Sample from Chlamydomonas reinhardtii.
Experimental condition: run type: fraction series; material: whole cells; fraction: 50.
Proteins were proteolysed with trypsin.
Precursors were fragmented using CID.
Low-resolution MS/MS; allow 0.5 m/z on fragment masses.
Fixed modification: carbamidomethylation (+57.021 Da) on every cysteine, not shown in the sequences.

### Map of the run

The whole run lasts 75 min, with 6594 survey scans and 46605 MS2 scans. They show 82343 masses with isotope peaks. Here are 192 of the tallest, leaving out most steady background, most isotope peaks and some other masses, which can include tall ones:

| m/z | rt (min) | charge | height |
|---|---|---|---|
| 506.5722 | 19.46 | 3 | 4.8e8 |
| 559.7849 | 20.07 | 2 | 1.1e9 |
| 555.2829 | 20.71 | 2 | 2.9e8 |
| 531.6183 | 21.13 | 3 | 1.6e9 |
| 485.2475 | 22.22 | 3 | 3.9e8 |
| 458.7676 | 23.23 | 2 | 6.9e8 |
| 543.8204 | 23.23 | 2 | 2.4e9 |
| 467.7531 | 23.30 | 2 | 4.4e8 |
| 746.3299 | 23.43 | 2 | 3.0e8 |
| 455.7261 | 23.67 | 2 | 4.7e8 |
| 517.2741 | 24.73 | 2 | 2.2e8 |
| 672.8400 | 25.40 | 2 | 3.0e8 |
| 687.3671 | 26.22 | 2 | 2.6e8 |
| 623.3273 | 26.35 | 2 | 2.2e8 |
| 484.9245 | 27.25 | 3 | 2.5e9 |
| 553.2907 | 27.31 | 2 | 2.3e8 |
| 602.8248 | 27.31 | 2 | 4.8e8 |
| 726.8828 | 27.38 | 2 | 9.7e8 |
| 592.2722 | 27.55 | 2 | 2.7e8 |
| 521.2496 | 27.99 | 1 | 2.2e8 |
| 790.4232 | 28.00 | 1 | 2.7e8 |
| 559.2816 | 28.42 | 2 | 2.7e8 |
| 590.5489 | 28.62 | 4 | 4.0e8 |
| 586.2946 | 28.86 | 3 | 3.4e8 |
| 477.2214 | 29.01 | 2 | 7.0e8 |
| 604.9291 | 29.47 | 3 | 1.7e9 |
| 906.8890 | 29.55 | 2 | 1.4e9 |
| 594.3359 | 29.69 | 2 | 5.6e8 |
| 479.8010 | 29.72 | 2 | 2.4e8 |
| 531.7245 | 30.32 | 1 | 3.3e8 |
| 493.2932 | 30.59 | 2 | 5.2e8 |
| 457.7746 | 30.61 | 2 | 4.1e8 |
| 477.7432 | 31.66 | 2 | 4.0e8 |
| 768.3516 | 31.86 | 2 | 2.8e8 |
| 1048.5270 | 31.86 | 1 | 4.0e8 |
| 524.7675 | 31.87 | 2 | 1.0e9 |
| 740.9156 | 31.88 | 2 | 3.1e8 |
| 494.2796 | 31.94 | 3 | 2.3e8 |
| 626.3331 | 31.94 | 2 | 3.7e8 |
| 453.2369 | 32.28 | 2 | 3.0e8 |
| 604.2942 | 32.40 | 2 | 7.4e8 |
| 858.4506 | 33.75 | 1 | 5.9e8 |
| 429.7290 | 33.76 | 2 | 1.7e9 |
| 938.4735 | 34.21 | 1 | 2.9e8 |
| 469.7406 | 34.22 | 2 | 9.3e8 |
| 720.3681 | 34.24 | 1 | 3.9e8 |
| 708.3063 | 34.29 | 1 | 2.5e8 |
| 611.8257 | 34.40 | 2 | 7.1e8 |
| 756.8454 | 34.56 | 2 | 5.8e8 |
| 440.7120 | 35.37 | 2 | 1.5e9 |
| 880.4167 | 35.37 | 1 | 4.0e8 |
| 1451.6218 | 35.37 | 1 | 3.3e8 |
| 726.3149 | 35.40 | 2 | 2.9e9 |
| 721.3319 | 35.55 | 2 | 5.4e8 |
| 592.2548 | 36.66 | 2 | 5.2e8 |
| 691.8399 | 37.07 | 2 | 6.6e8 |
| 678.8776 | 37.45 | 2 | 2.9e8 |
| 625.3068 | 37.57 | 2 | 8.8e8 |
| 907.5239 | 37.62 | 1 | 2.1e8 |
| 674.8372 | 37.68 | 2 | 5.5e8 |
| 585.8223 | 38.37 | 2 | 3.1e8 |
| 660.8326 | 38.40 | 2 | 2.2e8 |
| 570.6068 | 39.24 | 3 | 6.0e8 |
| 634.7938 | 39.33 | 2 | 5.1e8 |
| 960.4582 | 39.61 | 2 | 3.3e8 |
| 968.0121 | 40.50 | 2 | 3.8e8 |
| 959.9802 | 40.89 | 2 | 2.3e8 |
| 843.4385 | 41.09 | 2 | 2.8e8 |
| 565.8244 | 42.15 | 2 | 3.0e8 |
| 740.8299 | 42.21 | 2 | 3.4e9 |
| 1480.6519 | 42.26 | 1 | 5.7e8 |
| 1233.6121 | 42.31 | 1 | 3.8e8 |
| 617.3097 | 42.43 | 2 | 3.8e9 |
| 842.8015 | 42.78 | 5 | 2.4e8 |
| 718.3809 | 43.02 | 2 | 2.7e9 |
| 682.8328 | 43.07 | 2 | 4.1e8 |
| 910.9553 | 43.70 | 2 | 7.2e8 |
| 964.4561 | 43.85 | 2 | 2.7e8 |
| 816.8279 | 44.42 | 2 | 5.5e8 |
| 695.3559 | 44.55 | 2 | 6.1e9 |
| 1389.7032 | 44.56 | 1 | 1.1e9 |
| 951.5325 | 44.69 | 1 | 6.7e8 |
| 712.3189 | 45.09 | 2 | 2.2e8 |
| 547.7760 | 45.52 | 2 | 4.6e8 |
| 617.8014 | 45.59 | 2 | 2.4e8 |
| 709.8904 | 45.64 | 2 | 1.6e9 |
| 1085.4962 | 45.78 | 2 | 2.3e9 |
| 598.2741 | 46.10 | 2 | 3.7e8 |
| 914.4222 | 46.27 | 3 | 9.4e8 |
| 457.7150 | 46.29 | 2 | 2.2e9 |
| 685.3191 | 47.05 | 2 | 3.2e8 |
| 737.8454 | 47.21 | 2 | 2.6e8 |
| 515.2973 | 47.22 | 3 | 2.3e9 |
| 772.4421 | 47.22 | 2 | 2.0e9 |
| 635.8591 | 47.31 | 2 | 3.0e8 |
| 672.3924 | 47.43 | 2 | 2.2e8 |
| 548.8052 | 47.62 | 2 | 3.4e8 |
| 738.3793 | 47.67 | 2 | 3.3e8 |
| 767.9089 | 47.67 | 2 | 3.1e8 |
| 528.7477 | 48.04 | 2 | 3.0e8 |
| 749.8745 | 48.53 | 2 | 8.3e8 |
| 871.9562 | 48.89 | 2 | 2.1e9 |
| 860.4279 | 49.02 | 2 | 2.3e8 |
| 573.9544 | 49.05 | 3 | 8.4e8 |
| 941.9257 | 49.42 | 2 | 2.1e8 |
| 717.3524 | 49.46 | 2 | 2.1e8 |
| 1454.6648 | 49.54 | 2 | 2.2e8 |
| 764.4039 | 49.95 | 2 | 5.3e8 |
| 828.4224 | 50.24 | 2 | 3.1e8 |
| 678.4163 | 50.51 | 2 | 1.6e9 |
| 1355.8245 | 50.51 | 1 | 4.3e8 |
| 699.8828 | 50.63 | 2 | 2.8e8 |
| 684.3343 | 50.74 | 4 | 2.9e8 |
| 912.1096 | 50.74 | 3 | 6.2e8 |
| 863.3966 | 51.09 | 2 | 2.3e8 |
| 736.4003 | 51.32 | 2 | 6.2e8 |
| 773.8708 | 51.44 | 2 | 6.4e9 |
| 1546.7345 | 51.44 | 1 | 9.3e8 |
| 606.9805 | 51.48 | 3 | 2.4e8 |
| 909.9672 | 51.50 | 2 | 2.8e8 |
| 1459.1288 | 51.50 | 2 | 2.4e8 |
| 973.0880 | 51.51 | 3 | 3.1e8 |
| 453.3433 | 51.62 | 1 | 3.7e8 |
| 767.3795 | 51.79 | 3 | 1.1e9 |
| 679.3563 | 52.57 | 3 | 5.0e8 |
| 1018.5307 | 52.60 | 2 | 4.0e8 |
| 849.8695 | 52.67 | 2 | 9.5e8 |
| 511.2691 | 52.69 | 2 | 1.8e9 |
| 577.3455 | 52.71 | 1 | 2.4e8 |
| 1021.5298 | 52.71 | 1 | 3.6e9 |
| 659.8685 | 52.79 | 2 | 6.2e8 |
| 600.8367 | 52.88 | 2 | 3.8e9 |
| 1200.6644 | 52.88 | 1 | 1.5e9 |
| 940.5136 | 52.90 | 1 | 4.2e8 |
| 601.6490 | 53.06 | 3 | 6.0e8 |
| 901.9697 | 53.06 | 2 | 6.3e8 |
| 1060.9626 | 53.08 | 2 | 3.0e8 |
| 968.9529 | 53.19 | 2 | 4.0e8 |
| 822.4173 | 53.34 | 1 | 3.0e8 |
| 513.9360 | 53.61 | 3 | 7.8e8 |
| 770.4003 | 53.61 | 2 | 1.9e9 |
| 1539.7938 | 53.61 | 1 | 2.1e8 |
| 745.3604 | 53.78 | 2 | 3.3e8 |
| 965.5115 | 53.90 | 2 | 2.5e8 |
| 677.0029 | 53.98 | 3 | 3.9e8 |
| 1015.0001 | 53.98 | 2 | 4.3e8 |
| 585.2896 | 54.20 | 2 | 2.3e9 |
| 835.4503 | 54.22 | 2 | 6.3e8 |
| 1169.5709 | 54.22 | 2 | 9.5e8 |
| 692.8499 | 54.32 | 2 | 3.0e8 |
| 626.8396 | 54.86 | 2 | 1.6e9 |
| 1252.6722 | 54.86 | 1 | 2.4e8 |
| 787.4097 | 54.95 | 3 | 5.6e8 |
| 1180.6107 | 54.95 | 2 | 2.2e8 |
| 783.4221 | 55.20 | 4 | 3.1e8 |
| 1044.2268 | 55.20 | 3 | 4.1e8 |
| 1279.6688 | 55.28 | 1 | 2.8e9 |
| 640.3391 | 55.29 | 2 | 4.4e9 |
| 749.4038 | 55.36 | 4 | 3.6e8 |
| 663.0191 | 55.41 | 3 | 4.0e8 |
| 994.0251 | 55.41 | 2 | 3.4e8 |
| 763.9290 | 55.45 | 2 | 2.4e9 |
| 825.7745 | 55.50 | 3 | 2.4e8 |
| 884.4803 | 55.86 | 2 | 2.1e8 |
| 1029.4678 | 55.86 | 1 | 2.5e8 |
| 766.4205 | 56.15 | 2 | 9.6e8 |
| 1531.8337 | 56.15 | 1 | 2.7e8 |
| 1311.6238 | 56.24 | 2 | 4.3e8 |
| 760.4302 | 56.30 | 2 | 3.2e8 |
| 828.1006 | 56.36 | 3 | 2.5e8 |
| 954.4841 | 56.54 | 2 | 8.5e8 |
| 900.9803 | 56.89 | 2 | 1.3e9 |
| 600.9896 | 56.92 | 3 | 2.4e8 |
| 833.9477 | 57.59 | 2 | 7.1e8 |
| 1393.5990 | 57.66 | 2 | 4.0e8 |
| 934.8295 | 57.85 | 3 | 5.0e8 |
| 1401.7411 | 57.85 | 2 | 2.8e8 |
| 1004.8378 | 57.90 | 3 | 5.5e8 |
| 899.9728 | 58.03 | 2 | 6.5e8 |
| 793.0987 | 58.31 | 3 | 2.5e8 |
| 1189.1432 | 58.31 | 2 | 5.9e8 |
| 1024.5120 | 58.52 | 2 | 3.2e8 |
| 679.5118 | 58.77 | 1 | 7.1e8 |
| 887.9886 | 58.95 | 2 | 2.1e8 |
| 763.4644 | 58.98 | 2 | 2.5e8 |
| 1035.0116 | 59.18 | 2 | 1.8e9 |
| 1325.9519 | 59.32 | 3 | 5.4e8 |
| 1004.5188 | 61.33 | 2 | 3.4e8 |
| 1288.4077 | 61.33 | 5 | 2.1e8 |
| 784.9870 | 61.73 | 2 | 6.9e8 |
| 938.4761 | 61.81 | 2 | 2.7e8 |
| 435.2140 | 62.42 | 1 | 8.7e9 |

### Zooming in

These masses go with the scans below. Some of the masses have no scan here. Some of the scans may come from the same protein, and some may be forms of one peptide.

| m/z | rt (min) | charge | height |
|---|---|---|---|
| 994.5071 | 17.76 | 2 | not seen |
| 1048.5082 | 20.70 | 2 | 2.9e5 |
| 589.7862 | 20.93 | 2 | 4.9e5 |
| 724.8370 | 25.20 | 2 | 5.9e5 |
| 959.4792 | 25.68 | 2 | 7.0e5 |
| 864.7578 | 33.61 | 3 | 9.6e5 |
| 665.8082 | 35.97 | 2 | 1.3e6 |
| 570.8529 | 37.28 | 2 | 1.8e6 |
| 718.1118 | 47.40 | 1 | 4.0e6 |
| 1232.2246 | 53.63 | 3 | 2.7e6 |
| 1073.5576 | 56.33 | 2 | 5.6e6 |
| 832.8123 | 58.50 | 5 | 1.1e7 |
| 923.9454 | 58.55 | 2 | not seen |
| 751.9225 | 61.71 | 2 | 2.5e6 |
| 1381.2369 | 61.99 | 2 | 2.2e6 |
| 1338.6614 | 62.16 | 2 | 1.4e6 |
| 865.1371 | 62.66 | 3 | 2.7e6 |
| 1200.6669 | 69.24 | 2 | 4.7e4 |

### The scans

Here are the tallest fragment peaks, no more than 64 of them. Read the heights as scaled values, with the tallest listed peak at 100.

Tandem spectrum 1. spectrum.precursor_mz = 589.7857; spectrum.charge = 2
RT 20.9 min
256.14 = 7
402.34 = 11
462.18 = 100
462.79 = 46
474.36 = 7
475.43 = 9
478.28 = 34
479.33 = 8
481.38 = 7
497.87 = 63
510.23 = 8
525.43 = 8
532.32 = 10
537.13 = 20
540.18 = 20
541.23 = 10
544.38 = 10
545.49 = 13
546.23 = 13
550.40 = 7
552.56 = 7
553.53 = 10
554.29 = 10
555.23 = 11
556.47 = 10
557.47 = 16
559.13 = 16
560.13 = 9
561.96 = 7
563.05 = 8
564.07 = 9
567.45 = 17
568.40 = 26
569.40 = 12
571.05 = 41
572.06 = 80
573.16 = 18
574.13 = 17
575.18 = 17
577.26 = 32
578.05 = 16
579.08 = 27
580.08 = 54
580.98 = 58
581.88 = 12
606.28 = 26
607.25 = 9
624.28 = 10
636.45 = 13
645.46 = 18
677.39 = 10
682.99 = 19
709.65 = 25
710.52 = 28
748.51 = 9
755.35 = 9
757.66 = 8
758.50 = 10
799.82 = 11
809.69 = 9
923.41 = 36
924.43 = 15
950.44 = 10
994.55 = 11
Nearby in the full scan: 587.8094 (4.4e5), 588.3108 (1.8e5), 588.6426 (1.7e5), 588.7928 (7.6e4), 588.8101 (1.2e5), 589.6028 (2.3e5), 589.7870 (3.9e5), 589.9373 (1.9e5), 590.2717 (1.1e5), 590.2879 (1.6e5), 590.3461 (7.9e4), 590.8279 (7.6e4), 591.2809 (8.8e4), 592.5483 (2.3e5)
Best hit: AIAPAMSSM(ox)AGR
Est. probability: 99%
Next best: n/a
Peak assignments:
462.18 y9²⁺
497.87 y10²⁺
580.98 precursor-H2O²⁺
923.41 y9
606.28 y6-H2O
537.13 y5
924.43 y9+i
994.55 y10
555.23 b6
624.28 y6
607.25 y6-H2O+i
755.35 y7
256.14 b3

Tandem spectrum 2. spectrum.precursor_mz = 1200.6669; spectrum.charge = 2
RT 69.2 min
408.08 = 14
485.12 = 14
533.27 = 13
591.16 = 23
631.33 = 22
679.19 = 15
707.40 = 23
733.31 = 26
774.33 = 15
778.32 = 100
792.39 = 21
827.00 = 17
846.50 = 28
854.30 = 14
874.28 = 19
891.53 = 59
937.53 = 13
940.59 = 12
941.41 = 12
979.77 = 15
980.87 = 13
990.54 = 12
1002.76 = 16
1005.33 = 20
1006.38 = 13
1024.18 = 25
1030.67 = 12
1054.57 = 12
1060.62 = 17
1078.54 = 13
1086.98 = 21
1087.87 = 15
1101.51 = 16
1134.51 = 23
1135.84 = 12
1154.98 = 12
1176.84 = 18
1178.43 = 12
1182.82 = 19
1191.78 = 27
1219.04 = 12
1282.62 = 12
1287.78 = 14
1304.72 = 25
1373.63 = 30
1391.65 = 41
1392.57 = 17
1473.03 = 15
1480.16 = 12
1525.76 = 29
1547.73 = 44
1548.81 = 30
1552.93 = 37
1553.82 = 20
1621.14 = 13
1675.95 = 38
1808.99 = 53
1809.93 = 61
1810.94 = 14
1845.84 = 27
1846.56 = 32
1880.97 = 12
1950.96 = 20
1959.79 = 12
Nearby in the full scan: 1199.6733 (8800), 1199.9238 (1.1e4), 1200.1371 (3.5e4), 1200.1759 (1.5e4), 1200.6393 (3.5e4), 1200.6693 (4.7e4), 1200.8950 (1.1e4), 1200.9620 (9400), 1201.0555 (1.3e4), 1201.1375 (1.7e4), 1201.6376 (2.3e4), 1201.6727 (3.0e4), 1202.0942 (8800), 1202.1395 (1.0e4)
Best hit: no confident match

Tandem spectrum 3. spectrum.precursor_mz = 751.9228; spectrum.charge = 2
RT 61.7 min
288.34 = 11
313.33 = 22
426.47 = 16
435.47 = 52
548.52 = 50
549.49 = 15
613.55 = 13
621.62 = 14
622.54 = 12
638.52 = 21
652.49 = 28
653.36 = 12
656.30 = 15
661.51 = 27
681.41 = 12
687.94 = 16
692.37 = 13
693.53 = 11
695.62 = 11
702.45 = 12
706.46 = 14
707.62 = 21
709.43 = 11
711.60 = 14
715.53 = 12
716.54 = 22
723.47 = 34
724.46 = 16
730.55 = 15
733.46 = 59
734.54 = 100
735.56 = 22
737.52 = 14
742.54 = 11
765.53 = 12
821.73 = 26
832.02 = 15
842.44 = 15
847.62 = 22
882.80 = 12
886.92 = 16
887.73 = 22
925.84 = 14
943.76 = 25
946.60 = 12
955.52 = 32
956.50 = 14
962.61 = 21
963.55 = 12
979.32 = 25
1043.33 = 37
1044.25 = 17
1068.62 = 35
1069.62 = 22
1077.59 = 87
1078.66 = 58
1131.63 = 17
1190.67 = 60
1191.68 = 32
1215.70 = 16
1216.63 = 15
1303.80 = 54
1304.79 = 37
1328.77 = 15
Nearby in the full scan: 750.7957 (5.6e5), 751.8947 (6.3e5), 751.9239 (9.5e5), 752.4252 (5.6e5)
Best hit: AQLIDDWILFLR
Est. probability: 99%
Next best: n/a
Peak assignments:
1077.59 y8
1190.67 y9
1078.66 y8+i
1303.80 y10
435.47 y3
548.52 y4
1304.79 y10+i
1068.62 b9
955.52 b8
1191.68 y9+i
652.49 y10²⁺
661.51 y5
716.54 y11²⁺
1069.62 b9+i
313.33 b3
847.62 y6
962.61 y7
1215.70 b10
426.47 b4
842.44 b7
549.49 y4+i
1216.63 b10+i
656.30 b6
1328.77 b11
956.50 b8+i
963.55 y7+i
288.34 y2

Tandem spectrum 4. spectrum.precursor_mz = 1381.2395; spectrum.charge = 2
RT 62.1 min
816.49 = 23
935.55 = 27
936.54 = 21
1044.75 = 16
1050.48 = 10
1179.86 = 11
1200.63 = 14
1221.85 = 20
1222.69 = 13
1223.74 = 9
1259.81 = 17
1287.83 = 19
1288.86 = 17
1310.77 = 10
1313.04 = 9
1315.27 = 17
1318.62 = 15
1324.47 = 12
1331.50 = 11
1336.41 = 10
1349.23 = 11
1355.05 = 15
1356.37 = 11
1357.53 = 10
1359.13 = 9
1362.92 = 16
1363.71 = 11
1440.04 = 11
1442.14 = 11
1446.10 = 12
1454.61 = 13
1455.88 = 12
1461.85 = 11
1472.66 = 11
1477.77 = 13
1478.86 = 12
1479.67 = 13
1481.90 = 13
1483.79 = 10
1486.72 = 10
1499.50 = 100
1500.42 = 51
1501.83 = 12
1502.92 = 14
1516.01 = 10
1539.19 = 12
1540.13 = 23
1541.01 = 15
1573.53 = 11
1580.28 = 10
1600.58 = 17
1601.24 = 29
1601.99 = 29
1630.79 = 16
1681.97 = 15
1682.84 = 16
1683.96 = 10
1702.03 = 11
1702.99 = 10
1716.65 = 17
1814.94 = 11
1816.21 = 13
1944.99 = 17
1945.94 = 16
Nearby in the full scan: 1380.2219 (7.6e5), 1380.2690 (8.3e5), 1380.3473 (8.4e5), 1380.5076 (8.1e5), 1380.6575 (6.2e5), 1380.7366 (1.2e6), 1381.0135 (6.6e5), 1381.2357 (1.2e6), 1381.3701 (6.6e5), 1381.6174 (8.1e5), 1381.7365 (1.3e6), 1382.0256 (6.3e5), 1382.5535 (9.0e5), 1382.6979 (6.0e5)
Best hit: NCIAYGPGLLAETISGVEVPFIIQAK selected as M+1
Est. probability: 90%
Next best: n/a
Peak assignments:
816.49 y7
1287.83 y12
1288.86 y12+i
1944.99 b19
1259.81 b12
1044.75 y9
1630.79 y15
1945.94 b19+i
1502.92 y14+i
1200.63 y11
1501.83 y14
1455.88 b14-H2O
1702.03 y16
1814.94 y17
1702.99 y16+i

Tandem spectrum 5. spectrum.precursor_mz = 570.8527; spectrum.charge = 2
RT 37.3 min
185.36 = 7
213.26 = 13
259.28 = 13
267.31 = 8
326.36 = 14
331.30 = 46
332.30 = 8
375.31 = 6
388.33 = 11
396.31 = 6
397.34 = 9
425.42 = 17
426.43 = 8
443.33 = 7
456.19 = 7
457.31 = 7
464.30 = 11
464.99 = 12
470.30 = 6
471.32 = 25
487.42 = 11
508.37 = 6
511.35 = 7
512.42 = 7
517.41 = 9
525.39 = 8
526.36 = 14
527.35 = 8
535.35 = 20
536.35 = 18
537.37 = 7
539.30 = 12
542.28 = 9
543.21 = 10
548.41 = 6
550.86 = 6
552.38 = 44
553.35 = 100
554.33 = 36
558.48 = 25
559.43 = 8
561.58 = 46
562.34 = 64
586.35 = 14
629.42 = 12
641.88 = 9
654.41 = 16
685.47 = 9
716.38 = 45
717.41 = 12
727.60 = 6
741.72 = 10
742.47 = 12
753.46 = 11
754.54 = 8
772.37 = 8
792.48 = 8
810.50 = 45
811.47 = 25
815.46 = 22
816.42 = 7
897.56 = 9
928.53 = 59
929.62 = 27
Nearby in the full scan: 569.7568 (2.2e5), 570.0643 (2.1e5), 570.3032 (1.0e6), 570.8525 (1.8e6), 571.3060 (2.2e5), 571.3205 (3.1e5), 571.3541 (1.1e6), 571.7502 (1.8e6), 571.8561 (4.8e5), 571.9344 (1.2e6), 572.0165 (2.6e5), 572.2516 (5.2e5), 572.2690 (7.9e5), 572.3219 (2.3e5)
Best hit: IVLVSAAVGSPK
Est. probability: 99%
Next best: n/a
Peak assignments:
928.53 y10
561.58 precursor-H2O²⁺
331.30 y3
810.50 b9
716.38 y8
929.62 y10+i
558.48 y6
811.47 b9+i
815.46 y9
425.42 b4
654.41 b7
326.36 b3
213.26 b2
717.41 y8+i
629.42 y7
464.99 y10²⁺
487.42 y5
753.46 b8
388.33 y4
397.34 a4
897.56 b10
559.43 y6+i
792.48 b9-H2O
185.36 a2
816.42 y9+i
470.30 y5-NH3

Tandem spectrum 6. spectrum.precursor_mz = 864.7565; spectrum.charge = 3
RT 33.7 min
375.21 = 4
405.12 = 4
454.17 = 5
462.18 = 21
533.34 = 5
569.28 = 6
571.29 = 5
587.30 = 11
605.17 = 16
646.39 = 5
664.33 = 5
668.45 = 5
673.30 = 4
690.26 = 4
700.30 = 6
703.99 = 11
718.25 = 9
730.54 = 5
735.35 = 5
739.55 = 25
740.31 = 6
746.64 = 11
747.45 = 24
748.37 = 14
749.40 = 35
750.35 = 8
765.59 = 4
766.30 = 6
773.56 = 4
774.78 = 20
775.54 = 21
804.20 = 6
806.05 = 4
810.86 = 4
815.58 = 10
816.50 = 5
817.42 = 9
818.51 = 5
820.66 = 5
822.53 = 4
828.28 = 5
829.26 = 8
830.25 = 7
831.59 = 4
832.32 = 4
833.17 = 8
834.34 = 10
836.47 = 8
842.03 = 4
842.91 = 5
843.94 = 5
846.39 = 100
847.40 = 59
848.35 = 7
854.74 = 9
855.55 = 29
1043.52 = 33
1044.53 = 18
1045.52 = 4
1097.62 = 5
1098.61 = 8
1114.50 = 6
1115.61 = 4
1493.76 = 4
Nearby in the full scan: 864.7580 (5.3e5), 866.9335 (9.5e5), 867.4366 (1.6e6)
Best hit: GGAAAAGAGATHAASAAAAAAPEPGSGSLSGR selected as M+1
Est. probability: 50%
Next best: IARAGSSSTPDAAGDAGAGAAGVAIDFSK selected as M+1 20%; KQMGTSPSPMLSRM(ox)SHRPPSAHR 5%; something else 25%
Peak assignments, assuming the first:
749.40 y27-H2O³⁺
1043.52 y11
739.55 b20²⁺
774.78 b21²⁺
1044.53 y11+i
703.99 b19²⁺
817.42 y9
1114.50 y12
735.35 y17²⁺
818.51 y9+i
668.45 b18²⁺
1115.61 y12+i

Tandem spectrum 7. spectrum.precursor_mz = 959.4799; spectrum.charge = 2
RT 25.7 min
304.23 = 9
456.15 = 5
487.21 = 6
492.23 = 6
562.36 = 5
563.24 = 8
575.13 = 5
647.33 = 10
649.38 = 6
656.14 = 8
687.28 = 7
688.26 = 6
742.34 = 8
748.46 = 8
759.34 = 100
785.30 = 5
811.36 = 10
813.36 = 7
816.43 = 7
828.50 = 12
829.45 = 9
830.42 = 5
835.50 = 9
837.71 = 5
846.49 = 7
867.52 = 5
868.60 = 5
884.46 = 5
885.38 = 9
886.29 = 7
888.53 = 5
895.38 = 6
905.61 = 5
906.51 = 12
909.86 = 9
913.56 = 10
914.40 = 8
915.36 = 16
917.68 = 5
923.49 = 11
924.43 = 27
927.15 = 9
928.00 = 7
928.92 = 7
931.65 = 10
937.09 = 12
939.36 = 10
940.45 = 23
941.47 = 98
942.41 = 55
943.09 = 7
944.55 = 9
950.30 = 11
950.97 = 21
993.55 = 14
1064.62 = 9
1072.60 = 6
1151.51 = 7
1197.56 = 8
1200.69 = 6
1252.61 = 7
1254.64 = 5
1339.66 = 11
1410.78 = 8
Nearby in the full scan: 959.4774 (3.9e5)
Best hit: LLAEYQQQQEQQQQR
Est. probability: 55%
Next best: something else 45%
Peak assignments:
828.50 b7-H2O
950.30 precursor-H2O²⁺
811.36 y12²⁺
944.55 y7
687.28 y5
816.43 y6
1072.60 y8
1200.69 y9
562.36 a5

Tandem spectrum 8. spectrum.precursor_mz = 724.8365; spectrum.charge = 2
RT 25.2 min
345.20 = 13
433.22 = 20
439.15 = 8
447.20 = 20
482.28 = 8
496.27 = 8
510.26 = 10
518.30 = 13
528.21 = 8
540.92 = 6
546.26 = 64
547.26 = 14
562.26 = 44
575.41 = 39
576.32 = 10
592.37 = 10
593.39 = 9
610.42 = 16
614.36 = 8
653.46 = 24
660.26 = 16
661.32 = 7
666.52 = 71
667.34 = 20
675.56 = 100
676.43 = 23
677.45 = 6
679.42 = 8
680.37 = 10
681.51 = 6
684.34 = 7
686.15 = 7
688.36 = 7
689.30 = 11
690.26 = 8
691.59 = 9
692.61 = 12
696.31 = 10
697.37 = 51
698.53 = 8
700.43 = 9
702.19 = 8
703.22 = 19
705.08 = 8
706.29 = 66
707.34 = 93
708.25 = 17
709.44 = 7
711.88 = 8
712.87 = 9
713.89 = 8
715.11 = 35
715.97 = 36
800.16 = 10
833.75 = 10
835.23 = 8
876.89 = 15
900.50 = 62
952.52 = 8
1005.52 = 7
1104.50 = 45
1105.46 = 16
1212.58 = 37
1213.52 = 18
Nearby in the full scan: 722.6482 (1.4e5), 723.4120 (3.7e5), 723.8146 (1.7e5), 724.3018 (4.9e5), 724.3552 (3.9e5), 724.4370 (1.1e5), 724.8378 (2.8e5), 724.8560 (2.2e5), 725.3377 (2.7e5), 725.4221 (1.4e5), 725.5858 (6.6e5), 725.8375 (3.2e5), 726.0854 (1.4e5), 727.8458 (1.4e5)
Best hit: HVYCCDGLVPTK
Est. probability: 90%
Next best: n/a
Peak assignments:
1104.50 b9
1212.58 y10
715.97 precursor-H2O²⁺
1213.52 y10+i
1105.46 b9+i
345.20 y3
702.19 b5-H2O
614.36 y6
835.23 b6
1005.52 b8

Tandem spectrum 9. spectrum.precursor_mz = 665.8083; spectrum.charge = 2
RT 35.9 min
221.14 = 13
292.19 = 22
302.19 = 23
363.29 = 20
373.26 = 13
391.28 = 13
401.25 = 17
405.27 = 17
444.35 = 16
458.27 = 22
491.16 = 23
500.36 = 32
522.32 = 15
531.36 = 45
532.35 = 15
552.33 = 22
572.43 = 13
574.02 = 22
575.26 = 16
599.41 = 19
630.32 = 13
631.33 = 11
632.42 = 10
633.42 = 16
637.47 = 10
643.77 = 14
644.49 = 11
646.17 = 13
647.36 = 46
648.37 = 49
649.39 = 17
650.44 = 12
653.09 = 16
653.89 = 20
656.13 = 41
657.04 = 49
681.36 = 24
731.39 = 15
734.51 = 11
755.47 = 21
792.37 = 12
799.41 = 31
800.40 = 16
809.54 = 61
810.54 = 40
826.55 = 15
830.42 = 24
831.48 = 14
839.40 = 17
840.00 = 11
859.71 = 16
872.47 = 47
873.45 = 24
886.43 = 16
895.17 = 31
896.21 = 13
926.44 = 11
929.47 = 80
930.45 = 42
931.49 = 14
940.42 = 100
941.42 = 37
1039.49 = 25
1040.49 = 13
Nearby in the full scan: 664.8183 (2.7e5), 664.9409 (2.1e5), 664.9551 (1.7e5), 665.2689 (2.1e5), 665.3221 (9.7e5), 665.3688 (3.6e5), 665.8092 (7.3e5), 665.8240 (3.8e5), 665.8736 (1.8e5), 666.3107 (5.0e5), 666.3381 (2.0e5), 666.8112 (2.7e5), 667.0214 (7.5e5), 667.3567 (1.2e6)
Best hit: YGAVMQEFSNGK
Est. probability: 99%
Next best: n/a
Peak assignments:
940.42 y8
809.54 y7
657.04 precursor-H2O²⁺
810.54 y7+i
941.42 y8+i
1039.49 y9
681.36 y6
292.19 b3
552.33 y5
363.29 a4
405.27 y4
522.32 b5
1040.49 y9+i
391.28 b4
373.26 b4-H2O
221.14 b2
792.37 y7-NH3
926.44 b8

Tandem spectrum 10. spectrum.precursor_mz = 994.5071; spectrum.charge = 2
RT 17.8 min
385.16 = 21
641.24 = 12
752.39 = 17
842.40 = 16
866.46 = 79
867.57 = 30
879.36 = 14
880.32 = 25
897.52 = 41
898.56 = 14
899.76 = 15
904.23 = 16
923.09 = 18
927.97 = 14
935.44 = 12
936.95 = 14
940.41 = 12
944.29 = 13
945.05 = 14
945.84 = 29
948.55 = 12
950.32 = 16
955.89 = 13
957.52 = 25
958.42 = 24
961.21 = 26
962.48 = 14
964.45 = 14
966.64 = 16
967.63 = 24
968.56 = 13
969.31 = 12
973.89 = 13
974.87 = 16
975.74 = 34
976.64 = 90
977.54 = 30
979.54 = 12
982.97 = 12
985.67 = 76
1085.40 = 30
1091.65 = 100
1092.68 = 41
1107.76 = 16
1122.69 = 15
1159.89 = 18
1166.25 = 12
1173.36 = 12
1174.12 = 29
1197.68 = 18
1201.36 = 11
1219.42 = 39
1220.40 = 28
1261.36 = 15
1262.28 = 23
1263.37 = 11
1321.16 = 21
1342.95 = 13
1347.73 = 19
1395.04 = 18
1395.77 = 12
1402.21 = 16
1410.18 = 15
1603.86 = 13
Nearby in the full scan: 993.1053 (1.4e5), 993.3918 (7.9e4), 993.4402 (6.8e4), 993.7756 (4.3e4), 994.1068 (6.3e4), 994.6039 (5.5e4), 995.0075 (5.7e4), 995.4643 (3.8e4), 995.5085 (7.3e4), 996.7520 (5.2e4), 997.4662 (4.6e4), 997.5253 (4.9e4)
Best hit: QQQQQQQPQPQQQPLR
Est. probability: 90%
Next best: n/a
Peak assignments:
1091.65 y9
866.46 y7
985.67 precursor-H2O²⁺
897.52 b7
1092.68 y9+i
1219.42 b10 or y10
867.57 y7+i
880.32 b7-NH3
385.16 b3 or y3
1347.73 y11 or b11
752.39 b6-NH3 or y6-NH3
1122.69 b9
879.36 b7-H2O
898.56 b7+i
1603.86 y13 or b13
641.24 b5 or y5

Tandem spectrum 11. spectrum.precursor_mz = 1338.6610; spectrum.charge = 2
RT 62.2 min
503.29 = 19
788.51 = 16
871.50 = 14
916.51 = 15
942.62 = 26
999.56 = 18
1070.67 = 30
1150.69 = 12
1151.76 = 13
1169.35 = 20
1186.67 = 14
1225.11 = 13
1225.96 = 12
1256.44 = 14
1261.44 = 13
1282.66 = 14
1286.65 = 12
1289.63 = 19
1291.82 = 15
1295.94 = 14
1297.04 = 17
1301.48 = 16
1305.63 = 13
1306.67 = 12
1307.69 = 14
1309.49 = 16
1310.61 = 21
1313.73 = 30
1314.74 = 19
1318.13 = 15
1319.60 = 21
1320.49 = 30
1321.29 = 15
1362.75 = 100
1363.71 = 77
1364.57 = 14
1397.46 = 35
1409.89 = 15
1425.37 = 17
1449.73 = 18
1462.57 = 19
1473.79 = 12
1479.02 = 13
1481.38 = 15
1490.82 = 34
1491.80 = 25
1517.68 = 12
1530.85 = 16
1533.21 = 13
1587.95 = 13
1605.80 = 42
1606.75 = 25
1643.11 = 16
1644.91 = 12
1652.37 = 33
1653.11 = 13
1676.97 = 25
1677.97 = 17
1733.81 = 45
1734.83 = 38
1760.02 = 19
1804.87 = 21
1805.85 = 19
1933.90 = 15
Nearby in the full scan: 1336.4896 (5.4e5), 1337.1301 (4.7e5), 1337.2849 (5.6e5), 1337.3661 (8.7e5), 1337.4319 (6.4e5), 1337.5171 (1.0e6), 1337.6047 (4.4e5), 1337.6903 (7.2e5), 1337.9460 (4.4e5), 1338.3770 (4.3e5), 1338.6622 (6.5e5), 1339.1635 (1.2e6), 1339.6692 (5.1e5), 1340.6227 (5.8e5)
Best hit: DMVLAVIEAGADQPDSFQWVSQLR selected as M+1
Est. probability: 90%
Next best: n/a
Peak assignments:
1362.75 y11
1363.71 y11+i
1733.81 y15
1605.80 y13
1734.83 y15+i
1490.82 y12
1070.67 b11
1313.73 b13
942.62 b9
1491.80 y12+i
1606.75 y13+i
1676.97 y14
1804.87 y16
1805.85 y16+i
1314.74 b13+i
503.29 y4
1760.02 b17
999.56 b10
1677.97 y14+i
788.51 y6
916.51 y7
1933.90 y17
871.50 b8
1150.69 y9
1473.79 y12-NH3

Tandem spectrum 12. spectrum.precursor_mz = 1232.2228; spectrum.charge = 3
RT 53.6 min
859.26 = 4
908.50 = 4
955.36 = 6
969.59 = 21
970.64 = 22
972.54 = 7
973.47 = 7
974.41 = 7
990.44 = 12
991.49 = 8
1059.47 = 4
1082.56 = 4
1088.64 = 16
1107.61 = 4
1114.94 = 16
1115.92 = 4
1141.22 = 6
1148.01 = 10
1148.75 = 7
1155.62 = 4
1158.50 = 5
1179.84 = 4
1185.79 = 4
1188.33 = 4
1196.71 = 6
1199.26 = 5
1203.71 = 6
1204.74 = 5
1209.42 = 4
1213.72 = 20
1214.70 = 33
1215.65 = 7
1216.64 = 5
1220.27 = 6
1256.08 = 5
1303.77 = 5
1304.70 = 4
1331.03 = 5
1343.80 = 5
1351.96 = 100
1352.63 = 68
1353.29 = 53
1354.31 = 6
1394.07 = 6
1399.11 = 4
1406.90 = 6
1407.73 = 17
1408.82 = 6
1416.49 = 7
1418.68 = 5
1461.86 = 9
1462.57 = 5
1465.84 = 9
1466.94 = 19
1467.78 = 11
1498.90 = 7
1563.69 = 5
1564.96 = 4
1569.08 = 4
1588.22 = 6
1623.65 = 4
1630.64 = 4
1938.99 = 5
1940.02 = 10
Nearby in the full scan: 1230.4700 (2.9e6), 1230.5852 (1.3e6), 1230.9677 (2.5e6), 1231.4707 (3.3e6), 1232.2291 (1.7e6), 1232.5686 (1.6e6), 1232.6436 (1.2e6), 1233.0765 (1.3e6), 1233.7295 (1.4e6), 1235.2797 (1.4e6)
Best hit: MAWENETQPPTLPYEICN(deam)NVCDGIESVPYHK selected as M+2
Est. probability: 35%
Next best: MAWENETQPPTLPYEICNN(deam)VCDGIESVPYHK selected as M+2 25%; something else 40%
Peak assignments, assuming the first:
1351.96 y23²⁺ or b23-H2O²⁺
1466.94 y25²⁺
1088.64 b18²⁺
990.44 b8
1148.01 y19²⁺
991.49 b8+i
973.47 b8-NH3
1588.22 y27²⁺
1303.77 y22²⁺

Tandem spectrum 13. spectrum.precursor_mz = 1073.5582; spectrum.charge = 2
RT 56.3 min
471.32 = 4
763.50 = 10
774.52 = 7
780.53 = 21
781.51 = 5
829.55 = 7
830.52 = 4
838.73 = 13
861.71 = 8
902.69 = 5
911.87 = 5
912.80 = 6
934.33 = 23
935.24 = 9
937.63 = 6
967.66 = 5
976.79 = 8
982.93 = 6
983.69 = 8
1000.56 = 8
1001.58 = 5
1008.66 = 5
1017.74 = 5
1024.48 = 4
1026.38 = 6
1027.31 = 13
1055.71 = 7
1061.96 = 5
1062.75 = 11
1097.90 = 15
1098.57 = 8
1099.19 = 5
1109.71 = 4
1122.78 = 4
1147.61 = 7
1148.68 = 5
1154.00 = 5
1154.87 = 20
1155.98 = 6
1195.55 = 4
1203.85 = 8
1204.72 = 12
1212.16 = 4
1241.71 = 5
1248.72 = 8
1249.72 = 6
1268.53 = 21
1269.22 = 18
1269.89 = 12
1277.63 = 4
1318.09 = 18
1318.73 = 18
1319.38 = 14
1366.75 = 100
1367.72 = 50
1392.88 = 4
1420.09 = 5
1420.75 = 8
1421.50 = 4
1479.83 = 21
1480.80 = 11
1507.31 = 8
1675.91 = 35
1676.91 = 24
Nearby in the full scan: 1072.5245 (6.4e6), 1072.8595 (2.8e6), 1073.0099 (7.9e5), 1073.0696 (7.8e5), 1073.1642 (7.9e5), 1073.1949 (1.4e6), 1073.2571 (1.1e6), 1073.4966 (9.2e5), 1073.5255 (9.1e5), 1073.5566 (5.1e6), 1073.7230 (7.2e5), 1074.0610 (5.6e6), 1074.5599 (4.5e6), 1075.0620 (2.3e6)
Best hit: VNEQPVLPFNAYGTLAWAR
Est. probability: 99%
Next best: n/a
Peak assignments:
1366.75 y12
1367.72 y12+i
1675.91 y15
1676.91 y15+i
1479.83 y13
780.53 b7
838.73 y15²⁺
1269.89 y11
1480.80 y13+i
763.50 b7-NH3
774.52 y7
829.55 y15-H2O²⁺
937.63 y8
1008.66 y9
781.51 b7+i
902.69 y16²⁺
471.32 b4

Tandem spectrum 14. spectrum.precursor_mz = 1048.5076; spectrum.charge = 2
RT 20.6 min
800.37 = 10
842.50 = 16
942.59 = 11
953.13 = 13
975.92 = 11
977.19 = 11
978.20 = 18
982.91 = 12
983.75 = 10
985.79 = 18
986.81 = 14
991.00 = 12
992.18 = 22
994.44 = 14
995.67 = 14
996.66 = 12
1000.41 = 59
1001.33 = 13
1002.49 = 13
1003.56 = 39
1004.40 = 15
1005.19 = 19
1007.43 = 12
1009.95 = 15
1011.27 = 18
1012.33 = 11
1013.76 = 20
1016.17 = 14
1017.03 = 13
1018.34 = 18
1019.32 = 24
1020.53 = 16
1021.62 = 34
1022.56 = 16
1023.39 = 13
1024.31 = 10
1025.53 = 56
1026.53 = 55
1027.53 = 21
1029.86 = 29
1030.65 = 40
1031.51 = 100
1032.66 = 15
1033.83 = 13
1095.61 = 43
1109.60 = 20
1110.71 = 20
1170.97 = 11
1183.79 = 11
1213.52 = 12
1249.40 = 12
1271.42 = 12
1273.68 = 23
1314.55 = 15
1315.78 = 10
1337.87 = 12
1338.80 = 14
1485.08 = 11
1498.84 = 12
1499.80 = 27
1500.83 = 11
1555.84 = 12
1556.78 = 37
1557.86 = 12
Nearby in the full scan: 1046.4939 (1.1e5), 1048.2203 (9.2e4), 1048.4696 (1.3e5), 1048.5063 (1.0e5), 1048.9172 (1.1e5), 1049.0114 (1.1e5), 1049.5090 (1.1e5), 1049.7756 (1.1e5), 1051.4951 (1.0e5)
Best hit: AAAGAAGAGPSTSTPGAGAAGSGPGAR
Est. probability: 90%
Next best: n/a
Peak assignments:
1025.53 y13
842.50 y21²⁺
1314.55 y16
1555.84 y19
1498.84 y18
1213.52 y15
800.37 y10

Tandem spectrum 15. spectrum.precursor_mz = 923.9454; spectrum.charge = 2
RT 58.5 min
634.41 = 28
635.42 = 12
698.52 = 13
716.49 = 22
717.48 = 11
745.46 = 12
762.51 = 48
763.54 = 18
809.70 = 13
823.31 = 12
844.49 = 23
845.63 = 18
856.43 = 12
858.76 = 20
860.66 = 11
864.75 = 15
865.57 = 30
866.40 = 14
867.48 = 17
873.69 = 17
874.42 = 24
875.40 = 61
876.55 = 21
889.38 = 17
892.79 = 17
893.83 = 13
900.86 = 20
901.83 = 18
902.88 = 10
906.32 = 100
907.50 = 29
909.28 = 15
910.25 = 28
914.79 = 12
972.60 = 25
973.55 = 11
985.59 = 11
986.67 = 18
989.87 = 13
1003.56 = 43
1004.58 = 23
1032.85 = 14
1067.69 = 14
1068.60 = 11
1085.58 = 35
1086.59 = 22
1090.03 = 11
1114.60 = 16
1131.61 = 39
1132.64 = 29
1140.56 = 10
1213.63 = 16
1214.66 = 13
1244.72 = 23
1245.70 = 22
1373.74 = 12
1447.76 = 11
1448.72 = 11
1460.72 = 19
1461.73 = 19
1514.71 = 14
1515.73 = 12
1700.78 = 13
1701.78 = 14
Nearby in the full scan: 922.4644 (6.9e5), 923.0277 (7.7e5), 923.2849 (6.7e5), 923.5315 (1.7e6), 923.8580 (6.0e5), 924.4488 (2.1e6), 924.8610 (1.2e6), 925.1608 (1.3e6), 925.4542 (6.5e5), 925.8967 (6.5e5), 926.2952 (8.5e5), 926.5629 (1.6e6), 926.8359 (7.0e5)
Best hit: DSLASELQQLQDDAWK
Est. probability: 99%
Next best: n/a
Peak assignments:
875.40 y7
762.51 y6
1003.56 y8
1131.61 y9
1085.58 b10
1132.64 y9+i
634.41 y5
972.60 b9
1244.72 y10
1004.58 y8+i
844.49 b8
1245.70 y10+i
1086.59 b10+i
716.49 b7
876.55 y7+i
1460.72 y12
1461.73 y12+i
763.54 y6+i
1114.60 y9-NH3
1213.63 b11
1701.78 b15+i
1514.71 b14
1067.69 b10-H2O
1214.66 b11+i
1700.78 b15
635.42 y5+i
1373.74 y11
1515.73 b14+i
717.48 b7+i
985.59 y8-H2O
973.55 b9+i

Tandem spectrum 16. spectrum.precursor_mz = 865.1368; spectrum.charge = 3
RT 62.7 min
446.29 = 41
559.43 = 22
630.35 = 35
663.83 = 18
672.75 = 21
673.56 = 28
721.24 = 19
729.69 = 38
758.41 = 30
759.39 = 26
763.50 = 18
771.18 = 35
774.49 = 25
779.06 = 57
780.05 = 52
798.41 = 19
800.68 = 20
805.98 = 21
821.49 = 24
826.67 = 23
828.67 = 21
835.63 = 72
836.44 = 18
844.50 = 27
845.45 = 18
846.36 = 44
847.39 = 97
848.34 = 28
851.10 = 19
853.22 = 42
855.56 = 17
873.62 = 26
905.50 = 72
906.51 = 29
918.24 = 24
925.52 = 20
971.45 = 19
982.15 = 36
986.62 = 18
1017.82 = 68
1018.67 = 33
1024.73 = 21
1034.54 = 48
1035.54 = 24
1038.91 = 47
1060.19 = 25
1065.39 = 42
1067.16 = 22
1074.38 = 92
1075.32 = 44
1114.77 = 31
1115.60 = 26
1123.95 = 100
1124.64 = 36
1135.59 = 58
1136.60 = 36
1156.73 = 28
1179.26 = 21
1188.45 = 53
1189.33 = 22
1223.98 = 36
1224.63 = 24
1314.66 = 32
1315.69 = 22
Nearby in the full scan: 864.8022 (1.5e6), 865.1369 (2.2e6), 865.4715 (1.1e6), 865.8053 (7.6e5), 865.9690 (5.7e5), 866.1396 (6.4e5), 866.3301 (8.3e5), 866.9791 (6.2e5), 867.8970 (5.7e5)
Best hit: AFGLANIDKLTEALTEFQAIVEAK selected as M+1
Est. probability: 99%
Next best: n/a
Peak assignments:
1123.95 b21²⁺
1074.38 b20²⁺
905.50 y8
1017.82 b19²⁺
1135.59 y10
1188.45 b22²⁺
1034.54 y9
446.29 y4
729.69 b14²⁺
1223.98 b23²⁺
982.15 b18²⁺
1136.60 y10+i
630.35 y6
758.41 y7
906.51 y8+i
844.50 b16²⁺
1035.54 y9+i
918.24 b17²⁺
1067.16 y19²⁺
559.43 y5
672.75 b13²⁺
663.83 b13-H2O²⁺

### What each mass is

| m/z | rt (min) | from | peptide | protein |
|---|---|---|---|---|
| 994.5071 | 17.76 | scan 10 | QQQQQQQPQPQQQPLR | Uncharacterized protein (A0A2K3CZ70) |
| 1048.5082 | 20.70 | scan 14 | AAAGAAGAGPSTSTPGAGAAGSGPGAR | Programmed cell death protein 2 C-terminal domain-containing protein (A0A2K3CX35) |
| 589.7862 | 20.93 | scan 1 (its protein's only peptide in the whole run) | AIAPAMSSM(ox)AGR | Pherophorin-C2 protein (Q3HTK5) (rests on one peptide) |
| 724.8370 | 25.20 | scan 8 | HVYCCDGLVPTK | Uncharacterized protein (A0A2K3CZ70) |
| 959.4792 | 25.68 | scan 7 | LLAEYQQQQEQQQQR (uncertain) | Programmed cell death protein 2 C-terminal domain-containing protein (A0A2K3CX35), if the peptide is right |
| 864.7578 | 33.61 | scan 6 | GGAAAAGAGATHAASAAAAAAPEPGSGSLSGR selected as M+1 (uncertain) | Uncharacterized protein (A0A2K3CZ70), if the peptide is right |
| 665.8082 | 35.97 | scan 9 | YGAVMQEFSNGK | ODA11 |
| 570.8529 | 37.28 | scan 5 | IVLVSAAVGSPK | ODA11 |
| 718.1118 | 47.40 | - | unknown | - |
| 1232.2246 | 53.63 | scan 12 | MAWENETQPPTLPYEICN(deam)NVCDGIESVPYHK selected as M+2 (only a guess) | ODA11, if the peptide is right |
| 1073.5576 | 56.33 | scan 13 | VNEQPVLPFNAYGTLAWAR | peptidylprolyl isomerase (A8IRU6) |
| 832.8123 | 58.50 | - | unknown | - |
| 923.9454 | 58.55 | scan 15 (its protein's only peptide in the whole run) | DSLASELQQLQDDAWK | Uncharacterized protein (A8ILL2) (rests on one peptide) |
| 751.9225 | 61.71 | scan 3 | AQLIDDWILFLR | a variant or close relative of ODA11 |
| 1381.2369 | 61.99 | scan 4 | NCIAYGPGLLAETISGVEVPFIIQAK selected as M+1 | ODA11 |
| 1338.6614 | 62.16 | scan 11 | DMVLAVIEAGADQPDSFQWVSQLR selected as M+1 | a variant or close relative of ODA11 |
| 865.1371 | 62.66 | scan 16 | AFGLANIDKLTEALTEFQAIVEAK selected as M+1 | peptidylprolyl isomerase (A8IRU6) |
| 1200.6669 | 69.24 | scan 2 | unknown | - |

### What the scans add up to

- Scans 3, 4, 5, 9 and 11: 5 peptides of Dynein alpha chain, flagellar outer arm (ODA11, Q39610) or of its close relatives. Scan 12 may belong here too.
- Scans 8 and 10: 2 peptides of Uncharacterized protein (CHLRE_13g565000v5, A0A2K3CZ70). These scans cover residues 38-49 and 199-214 of its 1931 residues. Scan 6 may belong here too.
- Scans 13 and 16: 2 peptides of peptidylprolyl isomerase (CHLRE_03g189800v5, A8IRU6). These scans cover residues 151-174 and 324-342 of its 413 residues.